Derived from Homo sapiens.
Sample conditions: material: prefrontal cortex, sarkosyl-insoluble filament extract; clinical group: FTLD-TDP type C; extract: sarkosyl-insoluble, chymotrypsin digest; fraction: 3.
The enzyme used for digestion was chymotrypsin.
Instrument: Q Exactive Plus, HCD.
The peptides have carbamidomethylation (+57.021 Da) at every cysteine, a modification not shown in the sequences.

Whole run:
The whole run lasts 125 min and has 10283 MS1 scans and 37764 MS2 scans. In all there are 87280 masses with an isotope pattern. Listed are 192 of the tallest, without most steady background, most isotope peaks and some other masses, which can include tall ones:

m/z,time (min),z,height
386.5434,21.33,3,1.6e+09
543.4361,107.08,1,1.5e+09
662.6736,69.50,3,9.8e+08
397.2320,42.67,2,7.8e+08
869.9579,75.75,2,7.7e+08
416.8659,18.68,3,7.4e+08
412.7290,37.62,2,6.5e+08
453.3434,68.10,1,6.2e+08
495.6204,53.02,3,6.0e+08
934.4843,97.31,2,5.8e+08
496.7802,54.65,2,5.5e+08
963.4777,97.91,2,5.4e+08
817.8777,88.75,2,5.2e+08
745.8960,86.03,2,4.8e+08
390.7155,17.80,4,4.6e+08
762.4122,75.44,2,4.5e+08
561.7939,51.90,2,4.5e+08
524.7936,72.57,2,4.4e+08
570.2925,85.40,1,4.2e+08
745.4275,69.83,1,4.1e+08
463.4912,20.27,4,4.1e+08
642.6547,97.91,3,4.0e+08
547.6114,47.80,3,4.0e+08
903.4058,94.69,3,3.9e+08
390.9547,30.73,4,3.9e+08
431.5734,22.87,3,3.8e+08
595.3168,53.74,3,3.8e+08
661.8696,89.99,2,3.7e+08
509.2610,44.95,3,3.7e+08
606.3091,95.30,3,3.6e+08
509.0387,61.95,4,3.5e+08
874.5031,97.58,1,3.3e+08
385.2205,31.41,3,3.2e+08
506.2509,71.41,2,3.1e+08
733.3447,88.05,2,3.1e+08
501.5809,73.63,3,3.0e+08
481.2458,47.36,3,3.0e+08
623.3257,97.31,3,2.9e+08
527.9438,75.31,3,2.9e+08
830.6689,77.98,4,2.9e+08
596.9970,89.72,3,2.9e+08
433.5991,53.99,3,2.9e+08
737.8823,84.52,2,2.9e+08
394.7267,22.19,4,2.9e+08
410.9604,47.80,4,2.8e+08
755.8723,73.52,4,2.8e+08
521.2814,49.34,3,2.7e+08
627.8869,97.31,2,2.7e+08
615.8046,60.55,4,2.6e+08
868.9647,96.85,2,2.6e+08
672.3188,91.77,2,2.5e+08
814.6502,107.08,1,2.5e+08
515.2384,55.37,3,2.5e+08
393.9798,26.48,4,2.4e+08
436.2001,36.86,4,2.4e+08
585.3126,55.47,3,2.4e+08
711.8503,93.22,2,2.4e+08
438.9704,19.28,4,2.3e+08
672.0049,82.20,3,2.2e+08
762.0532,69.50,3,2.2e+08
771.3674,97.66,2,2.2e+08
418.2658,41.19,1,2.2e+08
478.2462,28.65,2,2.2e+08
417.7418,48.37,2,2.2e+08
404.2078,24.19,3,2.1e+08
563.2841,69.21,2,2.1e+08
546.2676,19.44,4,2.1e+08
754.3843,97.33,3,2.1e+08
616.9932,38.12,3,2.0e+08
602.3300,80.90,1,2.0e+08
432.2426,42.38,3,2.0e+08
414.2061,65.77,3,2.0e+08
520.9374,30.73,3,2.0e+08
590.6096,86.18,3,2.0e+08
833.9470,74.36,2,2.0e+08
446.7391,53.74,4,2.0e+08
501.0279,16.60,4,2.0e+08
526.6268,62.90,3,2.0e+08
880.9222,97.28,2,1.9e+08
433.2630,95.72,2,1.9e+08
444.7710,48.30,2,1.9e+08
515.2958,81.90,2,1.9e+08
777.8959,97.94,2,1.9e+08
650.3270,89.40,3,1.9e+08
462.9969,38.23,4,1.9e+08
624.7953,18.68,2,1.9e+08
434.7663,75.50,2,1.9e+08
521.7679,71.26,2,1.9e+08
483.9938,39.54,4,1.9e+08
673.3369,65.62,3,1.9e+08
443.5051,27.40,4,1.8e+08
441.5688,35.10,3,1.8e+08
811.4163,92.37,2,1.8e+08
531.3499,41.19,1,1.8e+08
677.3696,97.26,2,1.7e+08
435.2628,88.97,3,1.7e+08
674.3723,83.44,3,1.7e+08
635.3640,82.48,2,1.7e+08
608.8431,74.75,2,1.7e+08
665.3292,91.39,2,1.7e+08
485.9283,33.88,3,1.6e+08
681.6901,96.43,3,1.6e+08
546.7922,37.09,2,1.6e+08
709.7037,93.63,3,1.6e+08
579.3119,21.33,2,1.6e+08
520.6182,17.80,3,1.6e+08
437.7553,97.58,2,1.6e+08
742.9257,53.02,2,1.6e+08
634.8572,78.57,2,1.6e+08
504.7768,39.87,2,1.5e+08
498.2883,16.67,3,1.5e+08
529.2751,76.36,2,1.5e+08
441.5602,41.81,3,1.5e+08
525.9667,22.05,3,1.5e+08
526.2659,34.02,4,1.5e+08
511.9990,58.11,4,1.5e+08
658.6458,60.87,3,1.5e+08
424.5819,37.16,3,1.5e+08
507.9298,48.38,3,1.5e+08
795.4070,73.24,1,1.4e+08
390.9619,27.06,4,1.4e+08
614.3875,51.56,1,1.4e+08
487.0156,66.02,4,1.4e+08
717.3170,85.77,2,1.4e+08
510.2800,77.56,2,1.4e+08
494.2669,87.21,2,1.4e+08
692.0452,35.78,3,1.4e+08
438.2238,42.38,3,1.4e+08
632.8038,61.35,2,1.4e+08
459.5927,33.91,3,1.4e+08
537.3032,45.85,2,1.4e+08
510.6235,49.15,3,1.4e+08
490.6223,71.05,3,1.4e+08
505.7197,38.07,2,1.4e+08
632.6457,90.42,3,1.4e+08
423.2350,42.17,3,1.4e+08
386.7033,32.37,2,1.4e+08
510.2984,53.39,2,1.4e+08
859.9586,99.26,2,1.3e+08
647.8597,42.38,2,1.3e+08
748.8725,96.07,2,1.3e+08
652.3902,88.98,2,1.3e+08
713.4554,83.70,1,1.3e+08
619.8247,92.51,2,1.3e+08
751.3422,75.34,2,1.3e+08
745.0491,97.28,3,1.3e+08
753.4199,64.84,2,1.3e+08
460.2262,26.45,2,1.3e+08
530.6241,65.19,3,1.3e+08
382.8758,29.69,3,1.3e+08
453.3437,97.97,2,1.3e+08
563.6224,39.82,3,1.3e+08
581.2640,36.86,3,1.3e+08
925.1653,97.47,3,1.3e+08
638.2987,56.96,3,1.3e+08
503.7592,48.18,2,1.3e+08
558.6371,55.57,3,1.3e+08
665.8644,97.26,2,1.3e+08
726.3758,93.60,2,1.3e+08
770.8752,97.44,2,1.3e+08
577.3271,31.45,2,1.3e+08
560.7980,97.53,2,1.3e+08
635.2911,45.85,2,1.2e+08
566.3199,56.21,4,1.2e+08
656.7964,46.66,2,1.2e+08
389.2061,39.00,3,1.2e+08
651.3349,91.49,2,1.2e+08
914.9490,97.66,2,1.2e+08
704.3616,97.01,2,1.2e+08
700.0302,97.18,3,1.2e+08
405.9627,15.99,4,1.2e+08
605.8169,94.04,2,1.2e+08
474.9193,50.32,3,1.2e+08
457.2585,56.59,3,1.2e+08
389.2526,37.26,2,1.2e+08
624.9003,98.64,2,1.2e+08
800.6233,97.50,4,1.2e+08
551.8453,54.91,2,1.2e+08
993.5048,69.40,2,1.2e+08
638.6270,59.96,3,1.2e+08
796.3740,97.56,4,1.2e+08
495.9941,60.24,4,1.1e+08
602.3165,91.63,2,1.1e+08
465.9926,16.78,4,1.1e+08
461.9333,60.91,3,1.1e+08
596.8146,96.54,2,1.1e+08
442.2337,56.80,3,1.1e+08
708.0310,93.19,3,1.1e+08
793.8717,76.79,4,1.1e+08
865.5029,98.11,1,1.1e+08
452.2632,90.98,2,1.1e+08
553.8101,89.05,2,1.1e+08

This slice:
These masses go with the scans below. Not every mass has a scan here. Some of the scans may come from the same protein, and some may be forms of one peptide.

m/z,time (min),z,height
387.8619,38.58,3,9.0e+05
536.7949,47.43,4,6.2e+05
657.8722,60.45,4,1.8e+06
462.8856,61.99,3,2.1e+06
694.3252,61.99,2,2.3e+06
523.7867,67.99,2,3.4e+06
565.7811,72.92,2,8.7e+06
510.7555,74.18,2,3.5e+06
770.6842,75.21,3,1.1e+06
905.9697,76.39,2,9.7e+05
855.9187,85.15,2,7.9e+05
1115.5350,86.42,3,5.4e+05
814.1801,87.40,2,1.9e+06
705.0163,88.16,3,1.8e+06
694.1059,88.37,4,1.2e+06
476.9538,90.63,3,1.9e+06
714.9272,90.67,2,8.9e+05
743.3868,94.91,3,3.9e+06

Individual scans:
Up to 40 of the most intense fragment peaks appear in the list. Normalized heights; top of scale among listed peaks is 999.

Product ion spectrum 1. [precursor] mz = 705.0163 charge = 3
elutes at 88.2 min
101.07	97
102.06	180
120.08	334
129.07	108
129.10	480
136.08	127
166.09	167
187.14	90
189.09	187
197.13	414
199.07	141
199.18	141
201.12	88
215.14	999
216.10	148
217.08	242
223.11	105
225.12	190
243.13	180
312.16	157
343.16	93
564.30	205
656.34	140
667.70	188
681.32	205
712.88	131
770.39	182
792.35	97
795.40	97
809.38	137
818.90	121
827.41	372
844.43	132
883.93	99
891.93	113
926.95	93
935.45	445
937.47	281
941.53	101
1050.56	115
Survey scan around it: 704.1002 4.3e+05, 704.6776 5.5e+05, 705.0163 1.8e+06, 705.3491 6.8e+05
Explained peaks: imm Q at 101.07, a1+ at 102.06, imm F at 120.08, int. GA at 129.07, y1+ at 166.09, int. SE-CO at 189.09, int. SE-H2O at 199.07, int. LS at 201.12, a2+ at 215.14, int. QS at 216.10, int. SE at 217.08, y2+ at 223.11, b2-H2O+ at 225.12, b2+ at 243.13, b3-H2O+ at 312.16, int. NDL at 343.16, y12++ at 656.34, y7+ at 681.32, y13++ at 712.88, y14++ at 770.39, y8-NH3+ at 792.35, y8+ at 809.38, y15-NH3++ at 818.90, y15++ at 827.41, y16++ at 891.93, y17-NH3++ at 926.95, y17++ at 935.45, y9+ at 937.47, y10+ at 1050.56
Candidate: ELSENDLNFIKQSKDGAGF selected as M+1 (confidence 0.99)

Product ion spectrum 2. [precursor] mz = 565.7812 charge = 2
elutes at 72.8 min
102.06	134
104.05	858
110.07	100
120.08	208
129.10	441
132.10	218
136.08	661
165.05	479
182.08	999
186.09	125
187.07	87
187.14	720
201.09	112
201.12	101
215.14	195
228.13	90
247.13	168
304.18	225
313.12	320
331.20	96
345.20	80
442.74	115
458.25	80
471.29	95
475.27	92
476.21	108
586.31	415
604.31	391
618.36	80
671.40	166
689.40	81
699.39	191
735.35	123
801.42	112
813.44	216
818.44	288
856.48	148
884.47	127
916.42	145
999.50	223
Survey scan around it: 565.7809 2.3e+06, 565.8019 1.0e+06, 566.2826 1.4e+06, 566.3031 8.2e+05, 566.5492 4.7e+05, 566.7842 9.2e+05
Explained peaks: imm E at 102.06, imm M at 104.05, imm F at 120.08, imm Y at 136.08, y1+ at 182.08, a2+ at 187.14, int. AE at 201.09, b2+ at 215.14, y2+ at 313.12, b6++ at 345.20, b4+ at 471.29, int. QFAE at 476.21, b5+ at 618.36, b6+ at 689.40, b7+ at 818.44, y7+ at 916.42
Candidate: TLKQFAEMY (confidence 0.99)
Likely interfering peptide: RFPGQLNADL, charge 2, m/z 565.80; its peaks: y1+ at 132.10, y2+ at 247.13, b2+ at 304.18, b5+ at 586.31, b6+ at 699.39, b7+ at 813.44, b8+ at 884.47, b9+ at 999.50

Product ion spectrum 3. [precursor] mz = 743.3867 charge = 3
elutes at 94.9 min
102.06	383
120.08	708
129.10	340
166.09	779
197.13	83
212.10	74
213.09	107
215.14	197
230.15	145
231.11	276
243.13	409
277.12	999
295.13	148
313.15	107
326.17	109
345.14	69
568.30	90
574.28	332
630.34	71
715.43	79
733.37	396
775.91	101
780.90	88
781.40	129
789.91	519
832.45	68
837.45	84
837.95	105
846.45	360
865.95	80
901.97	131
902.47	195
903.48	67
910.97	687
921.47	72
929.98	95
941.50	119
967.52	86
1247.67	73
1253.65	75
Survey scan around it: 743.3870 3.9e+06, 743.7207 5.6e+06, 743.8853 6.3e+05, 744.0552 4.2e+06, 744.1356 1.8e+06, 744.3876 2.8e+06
Explained peaks: imm E at 102.06, imm F at 120.08, y1+ at 166.09, int. PN at 212.10, int. DP at 213.09, int. LE-CO at 215.14, b2+ at 230.15, int. LE at 243.13, y2-H2O+ at 277.12, y2+ at 295.13, int. PNT at 313.15, int. PDI at 326.17, int. TQD at 345.14, int. PDILE at 568.30, b5+ at 574.28, b14++ at 733.37, b15-H2O++ at 780.90, b15-NH3++ at 781.40, b15++ at 789.91, b16-H2O++ at 837.45, b16-NH3++ at 837.95, b16++ at 846.45, b17-H2O++ at 901.97, b17-NH3++ at 902.47, b17++ at 910.97, b9+ at 941.50, b18++ at 967.52, b12+ at 1253.65
Candidate: TKTQDPAKAPNTPDILEIEF (confidence 0.99)

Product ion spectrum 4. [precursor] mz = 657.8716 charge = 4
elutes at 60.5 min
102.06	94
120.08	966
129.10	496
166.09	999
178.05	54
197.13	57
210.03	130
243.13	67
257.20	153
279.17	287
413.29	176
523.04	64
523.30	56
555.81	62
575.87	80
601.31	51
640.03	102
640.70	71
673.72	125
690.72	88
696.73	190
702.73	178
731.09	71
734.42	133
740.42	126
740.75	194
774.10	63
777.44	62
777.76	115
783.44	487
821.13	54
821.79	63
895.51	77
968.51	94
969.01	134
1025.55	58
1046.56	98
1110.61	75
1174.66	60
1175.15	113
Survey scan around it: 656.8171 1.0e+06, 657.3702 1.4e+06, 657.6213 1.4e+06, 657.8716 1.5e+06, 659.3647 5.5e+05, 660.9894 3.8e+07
Explained peaks: imm E at 102.06, imm F at 120.08, b2++ at 129.10, y1+ at 166.09, int. VP at 197.13, int. LE at 243.13, b2+ at 257.20, y2+ at 279.17, b4+ at 413.29, b11++ at 575.87, b18+++ at 640.03, b19+++ at 673.72, b20+++ at 702.73, b21+++ at 740.42, b21+++ M+1 at 740.75, b22+++ at 783.44, b23+++ at 821.13, b17++ at 895.51, b22++ at 1174.66, b22++ M+1 at 1175.15
Candidate: KKGVPVKVTNVKDGTTHQTSLELF selected as M+2 (confidence 0.90)

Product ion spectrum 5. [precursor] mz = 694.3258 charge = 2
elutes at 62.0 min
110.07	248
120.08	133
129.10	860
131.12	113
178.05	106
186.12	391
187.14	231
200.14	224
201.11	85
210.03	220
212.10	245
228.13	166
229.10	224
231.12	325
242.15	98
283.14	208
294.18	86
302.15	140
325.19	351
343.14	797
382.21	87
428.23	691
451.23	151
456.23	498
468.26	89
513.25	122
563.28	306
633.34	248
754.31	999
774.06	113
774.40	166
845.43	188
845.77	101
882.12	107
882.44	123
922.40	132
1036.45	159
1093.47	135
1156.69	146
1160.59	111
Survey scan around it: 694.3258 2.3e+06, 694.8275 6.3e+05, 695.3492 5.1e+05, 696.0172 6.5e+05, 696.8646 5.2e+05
Explained peaks: imm F at 120.08, y2+ at 294.18, y6+ at 633.34, b6+ at 754.31, b8+ at 922.40, b9+ at 1036.45, b10+ at 1093.47
Candidate: GDRYFDPANGKF selected as M+1 (confidence 0.90)

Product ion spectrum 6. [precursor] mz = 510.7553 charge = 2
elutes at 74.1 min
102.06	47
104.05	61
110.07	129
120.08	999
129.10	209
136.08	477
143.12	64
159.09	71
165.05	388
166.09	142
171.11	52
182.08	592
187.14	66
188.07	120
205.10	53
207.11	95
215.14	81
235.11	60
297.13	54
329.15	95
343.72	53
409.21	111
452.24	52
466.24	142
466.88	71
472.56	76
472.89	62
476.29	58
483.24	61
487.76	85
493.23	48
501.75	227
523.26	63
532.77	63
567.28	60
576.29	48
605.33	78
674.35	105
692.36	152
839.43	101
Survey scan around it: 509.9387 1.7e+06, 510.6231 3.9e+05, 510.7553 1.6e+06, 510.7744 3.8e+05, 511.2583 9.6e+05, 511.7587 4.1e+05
Explained peaks: imm E at 102.06, imm F at 120.08, imm Y at 136.08, y1+ at 182.08, y2+ at 329.15, b4+ at 476.29, prec-H2O++ at 501.75, b5+ at 605.33, b6-H2O+ at 674.35, b6+ at 692.36, b7+ at 839.43
Candidate: KAYLESFY (confidence 0.99)

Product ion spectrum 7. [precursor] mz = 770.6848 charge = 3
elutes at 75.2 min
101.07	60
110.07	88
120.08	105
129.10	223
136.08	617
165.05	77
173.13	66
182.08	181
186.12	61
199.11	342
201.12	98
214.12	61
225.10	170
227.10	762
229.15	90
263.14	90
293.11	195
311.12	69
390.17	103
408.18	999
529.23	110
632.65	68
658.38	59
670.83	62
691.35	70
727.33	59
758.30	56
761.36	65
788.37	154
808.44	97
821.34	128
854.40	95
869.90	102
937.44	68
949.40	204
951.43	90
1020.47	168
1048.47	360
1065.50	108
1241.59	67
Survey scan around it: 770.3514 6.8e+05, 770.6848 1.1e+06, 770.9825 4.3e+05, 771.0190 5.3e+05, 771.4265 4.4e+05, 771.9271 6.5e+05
Explained peaks: imm Q at 101.07, imm Y at 136.08, y1+ at 182.08, int. NV-CO at 186.12, int. PE-CO at 199.11, int. NV at 214.12, int. PE at 227.10, y2-H2O+ at 293.11, y2+ at 311.12, y3-H2O+ at 390.17, y3+ at 408.18, b5+ at 529.23, b14++ at 788.37, b7+ at 821.34, b15++ at 869.90, b8+ at 949.40, b16++ at 951.43, a9+ at 1020.47, b9+ at 1048.47
Candidate: ARADDYEQVKNVADYYPEY selected as M+1 (confidence 0.99)

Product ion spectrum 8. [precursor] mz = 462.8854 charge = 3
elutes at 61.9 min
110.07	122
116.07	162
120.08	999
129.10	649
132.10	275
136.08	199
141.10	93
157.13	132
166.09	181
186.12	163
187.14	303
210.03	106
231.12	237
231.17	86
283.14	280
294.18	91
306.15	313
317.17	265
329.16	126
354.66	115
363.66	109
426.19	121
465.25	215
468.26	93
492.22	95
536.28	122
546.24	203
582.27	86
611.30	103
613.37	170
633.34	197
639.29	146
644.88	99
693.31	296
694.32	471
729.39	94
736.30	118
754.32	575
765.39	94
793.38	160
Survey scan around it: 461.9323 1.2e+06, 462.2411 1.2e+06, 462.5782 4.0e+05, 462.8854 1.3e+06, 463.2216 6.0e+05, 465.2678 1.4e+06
Explained peaks: imm F at 120.08, imm Y at 136.08, y1+ at 166.09, int. GK at 186.12, int. PAN at 283.14, y2+ at 294.18, y6++ at 317.17, b3+ at 329.16, b7++ at 426.19, y4+ at 465.25, int. PANGK at 468.26, b4+ at 492.22, y5+ at 536.28, int. DRYF at 582.27, a5+ at 611.30, y6+ at 633.34, b5+ at 639.29, b6-H2O+ at 736.30, b6+ at 754.32
Candidate: GDRYFDPANGKF (confidence 0.99)

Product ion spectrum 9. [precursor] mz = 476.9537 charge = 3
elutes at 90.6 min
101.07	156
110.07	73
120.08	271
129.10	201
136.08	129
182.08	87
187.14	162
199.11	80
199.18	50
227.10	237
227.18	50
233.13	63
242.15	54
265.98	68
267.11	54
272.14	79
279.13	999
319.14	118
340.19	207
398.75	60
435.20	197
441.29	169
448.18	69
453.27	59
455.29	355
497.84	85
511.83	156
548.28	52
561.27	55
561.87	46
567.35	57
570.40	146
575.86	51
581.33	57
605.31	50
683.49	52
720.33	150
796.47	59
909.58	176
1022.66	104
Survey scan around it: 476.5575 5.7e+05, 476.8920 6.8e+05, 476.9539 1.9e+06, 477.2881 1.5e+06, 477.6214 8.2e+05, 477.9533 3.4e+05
Explained peaks: imm Q at 101.07, imm Y at 136.08, y1+ at 182.08, b2-NH3+ at 199.11, int. LL-CO at 199.18, int. PE at 227.10, int. LL at 227.18, int. LQ at 242.15, y2+ at 279.13, int. LPE at 340.19, b7++ at 398.75, int. LLPE at 453.27, b8++ at 455.29, b9++ at 511.83, b10-NH3++ at 567.35, b5+ at 570.40, b10++ at 575.86, int. PELLQ at 581.33, b8+ at 909.58, b9+ at 1022.66
Candidate: KSKLLPELLQPY (confidence 0.99)
Likely interfering peptide: RDYLGDFIEHY, charge 3, m/z 476.56; its peaks: b2+ at 272.14, y2+ at 319.14, b3+ at 435.20, y3+ at 448.18, b4+ at 548.28, y4+ at 561.27, b5+ at 605.31, b6+ at 720.33

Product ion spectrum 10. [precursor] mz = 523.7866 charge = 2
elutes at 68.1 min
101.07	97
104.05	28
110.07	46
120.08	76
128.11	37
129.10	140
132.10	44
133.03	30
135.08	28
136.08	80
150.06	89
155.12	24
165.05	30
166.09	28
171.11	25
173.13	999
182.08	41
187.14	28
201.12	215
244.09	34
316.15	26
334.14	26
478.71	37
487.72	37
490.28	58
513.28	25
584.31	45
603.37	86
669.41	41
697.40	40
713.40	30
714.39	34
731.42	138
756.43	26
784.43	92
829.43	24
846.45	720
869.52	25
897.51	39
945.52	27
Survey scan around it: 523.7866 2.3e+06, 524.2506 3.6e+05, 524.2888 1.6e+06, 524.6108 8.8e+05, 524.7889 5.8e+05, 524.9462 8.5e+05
Explained peaks: imm Q at 101.07, imm M at 104.05, y1+ at 150.06, a2+ at 173.13, b2+ at 201.12, int. DQ at 244.09, b3+ at 316.15, y4+ at 490.28, int. DQIR at 513.28, y5+ at 603.37, b6+ at 713.40, y6-NH3+ at 714.39, y6+ at 731.42, a7+ at 756.43, b7+ at 784.43, y7-NH3+ at 829.43, y7+ at 846.45, a8+ at 869.52, b8+ at 897.51, y8+ at 945.52
Candidate: TVDQIRAIM (confidence 0.99)

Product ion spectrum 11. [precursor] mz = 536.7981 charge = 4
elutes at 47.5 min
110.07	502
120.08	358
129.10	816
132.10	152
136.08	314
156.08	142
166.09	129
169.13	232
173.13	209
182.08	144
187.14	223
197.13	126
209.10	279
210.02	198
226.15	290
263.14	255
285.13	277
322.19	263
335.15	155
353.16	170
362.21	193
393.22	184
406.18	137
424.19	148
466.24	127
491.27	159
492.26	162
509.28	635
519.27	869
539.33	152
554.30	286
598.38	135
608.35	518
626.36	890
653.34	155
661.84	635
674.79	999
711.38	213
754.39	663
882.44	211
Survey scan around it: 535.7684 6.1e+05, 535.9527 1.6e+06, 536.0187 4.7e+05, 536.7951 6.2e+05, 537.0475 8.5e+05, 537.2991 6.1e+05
Explained peaks: imm Y at 136.08, y1+ at 182.08, a2+ at 187.14, b2-H2O+ at 197.13, b7++ at 362.21, b5+ at 539.33, y9++ at 554.30, b6-H2O+ at 608.35, b6+ at 626.36, y12-NH3++ at 653.34, y12++ at 661.84, y13++ at 711.38, y6+ at 754.39, y7+ at 882.44
Candidate: TIRPASPVAGSPKQPVRGYY (confidence 0.90)

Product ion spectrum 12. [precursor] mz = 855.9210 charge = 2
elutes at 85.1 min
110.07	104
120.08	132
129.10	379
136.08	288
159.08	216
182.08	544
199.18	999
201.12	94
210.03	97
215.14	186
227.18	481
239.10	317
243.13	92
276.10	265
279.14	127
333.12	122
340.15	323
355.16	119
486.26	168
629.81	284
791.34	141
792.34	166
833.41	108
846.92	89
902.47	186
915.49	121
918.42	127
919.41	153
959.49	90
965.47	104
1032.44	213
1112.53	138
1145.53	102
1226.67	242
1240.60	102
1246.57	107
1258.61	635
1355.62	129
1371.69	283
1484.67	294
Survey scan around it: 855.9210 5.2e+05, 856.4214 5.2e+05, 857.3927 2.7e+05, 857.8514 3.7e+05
Explained peaks: imm F at 120.08, imm Y at 136.08, int. TG at 159.08, y1+ at 182.08, a2+ at 199.18, int. IT at 215.14, b2+ at 227.18, y2+ at 239.10, int. IE at 243.13, y3+ at 340.15, b11++ at 629.81, prec-H2O++ at 846.92, b7+ at 902.47, b8+ at 959.49, y9+ at 965.47, y10+ at 1112.53, y11+ at 1240.60, b11+ at 1258.61, y12+ at 1355.62, b12+ at 1371.69, y13+ at 1484.67
Candidate: LIEDQFRGPSDITGY (confidence 0.99)

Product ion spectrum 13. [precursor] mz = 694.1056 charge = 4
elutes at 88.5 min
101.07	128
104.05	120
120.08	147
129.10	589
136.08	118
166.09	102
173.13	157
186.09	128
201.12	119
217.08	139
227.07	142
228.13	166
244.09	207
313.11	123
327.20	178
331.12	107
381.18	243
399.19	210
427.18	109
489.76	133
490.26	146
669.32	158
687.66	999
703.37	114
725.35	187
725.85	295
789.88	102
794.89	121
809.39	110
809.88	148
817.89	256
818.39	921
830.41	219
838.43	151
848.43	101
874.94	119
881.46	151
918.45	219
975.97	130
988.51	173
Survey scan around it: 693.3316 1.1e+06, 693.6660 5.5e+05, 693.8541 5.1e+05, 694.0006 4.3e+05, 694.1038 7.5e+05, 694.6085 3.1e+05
Explained peaks: imm Q at 101.07, imm M at 104.05, imm F at 120.08, y6+ at 703.37, y14++ at 794.89, y15++ at 830.41, y23+++ at 838.43, y9+ at 988.51
Candidate: MKARPFPDGLAEDIDKGEVSARQEL selected as M+1 (confidence 0.60)

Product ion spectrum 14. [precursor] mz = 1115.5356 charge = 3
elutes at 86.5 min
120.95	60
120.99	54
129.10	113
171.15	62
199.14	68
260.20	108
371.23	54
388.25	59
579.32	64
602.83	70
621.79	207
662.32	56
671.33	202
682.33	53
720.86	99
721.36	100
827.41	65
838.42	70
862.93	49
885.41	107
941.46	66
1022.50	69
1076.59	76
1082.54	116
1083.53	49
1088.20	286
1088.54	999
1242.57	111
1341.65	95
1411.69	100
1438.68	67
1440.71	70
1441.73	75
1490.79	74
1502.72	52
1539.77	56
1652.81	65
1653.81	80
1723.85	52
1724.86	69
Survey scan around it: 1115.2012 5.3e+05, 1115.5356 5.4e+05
Explained peaks: no ion series assigned
Candidate: unknown

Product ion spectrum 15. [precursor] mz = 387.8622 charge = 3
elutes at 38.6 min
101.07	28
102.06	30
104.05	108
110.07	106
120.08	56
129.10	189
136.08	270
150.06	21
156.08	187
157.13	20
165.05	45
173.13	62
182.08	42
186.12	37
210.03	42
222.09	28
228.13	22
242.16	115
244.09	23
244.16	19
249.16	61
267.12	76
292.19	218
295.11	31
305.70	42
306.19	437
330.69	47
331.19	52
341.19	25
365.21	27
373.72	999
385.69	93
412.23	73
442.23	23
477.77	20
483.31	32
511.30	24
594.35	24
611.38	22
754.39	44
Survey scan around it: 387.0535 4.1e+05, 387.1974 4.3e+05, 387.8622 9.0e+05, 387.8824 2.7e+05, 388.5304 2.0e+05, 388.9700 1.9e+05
Explained peaks: imm E at 102.06, imm M at 104.05, imm H at 110.07, imm Y at 136.08, y1+ at 156.08, int. VAG at 228.13, a2+ at 267.12, b2+ at 295.11, y3+ at 341.19, y4+ at 412.23, y5+ at 511.30, y7+ at 754.39
Candidate: MYLNEVAGKH (confidence 0.98)

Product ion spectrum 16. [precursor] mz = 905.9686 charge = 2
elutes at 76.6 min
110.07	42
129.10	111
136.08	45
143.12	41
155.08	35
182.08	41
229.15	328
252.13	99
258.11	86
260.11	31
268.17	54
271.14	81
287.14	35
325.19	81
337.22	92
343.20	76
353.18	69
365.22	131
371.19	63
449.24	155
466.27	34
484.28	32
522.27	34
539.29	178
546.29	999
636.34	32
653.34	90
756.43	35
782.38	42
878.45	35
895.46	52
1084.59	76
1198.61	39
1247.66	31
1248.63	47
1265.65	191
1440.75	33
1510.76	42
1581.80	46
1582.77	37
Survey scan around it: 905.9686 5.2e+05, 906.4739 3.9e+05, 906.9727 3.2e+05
Explained peaks: imm Y at 136.08, int. PG at 155.08, y1+ at 182.08, int. PPG at 252.13, b3+ at 258.11, int. PGL at 268.17, a4+ at 343.20, b4-H2O+ at 353.18, int. PPGL at 365.22, b4+ at 371.19, y4+ at 449.24, b5-H2O+ at 466.27, b5+ at 484.28, int. PKNQA at 539.29, y5+ at 546.29, y10+ at 1084.59, y11+ at 1198.61, b12-NH3+ at 1248.63, b12+ at 1265.65, y13+ at 1440.75
Candidate: EAGILENPKNQAPPGLY (confidence 0.99)

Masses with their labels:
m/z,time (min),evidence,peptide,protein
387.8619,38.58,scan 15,MYLNEVAGKH,ASS1
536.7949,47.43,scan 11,TIRPASPVAGSPKQPVRGYY,COASY
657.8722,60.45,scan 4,KKGVPVKVTNVKDGTTHQTSLELF selected as M+2,ASS1
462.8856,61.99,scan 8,GDRYFDPANGKF,EEF2
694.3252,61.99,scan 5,GDRYFDPANGKF selected as M+1,EEF2
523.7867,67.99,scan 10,TVDQIRAIM,EEF2
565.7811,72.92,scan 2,TLKQFAEMY,EEF2
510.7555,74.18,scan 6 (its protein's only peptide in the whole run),KAYLESFY,ATP6V0D1 (rests on one peptide)
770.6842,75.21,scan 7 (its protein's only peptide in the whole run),ARADDYEQVKNVADYYPEY selected as M+1,ATP6V0D1 (rests on one peptide)
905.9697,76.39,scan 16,EAGILENPKNQAPPGLY,ASS1
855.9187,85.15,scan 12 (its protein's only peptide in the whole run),LIEDQFRGPSDITGY,PLCL2 (rests on one peptide)
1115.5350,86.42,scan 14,unassigned,-
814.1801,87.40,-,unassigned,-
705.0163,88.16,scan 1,ELSENDLNFIKQSKDGAGF selected as M+1,EEF2
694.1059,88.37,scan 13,MKARPFPDGLAEDIDKGEVSARQEL selected as M+1 (uncertain),"EEF2, if the peptide is right"
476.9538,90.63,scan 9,KSKLLPELLQPY,COASY
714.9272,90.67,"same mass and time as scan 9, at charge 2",KSKLLPELLQPY,COASY
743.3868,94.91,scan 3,TKTQDPAKAPNTPDILEIEF,ASS1

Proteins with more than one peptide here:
- Scans 1, 2, 5, 8 and 10: 4 peptides of Elongation factor 2 (EEF2, P13639). These scans cover residues 5-13, 80-98, 224-232 and 262-273 of its 858 residues. Scan 13 may belong here too.
- Scans 3, 4, 15 and 16: 4 peptides of Argininosuccinate synthase (ASS1, P00966). These scans cover residues 191-261 of its 412 residues.
- Scans 6 and 7: 2 peptides of V-type proton ATPase subunit d 1 (ATP6V0D1, P61421). These scans cover residues 187-194 and 256-274 of its 351 residues.
- Scans 9 and 11: 2 peptides of Bifunctional coenzyme A synthase (COASY, Q13057). These scans cover residues 173-192 and 233-244 of its 564 residues.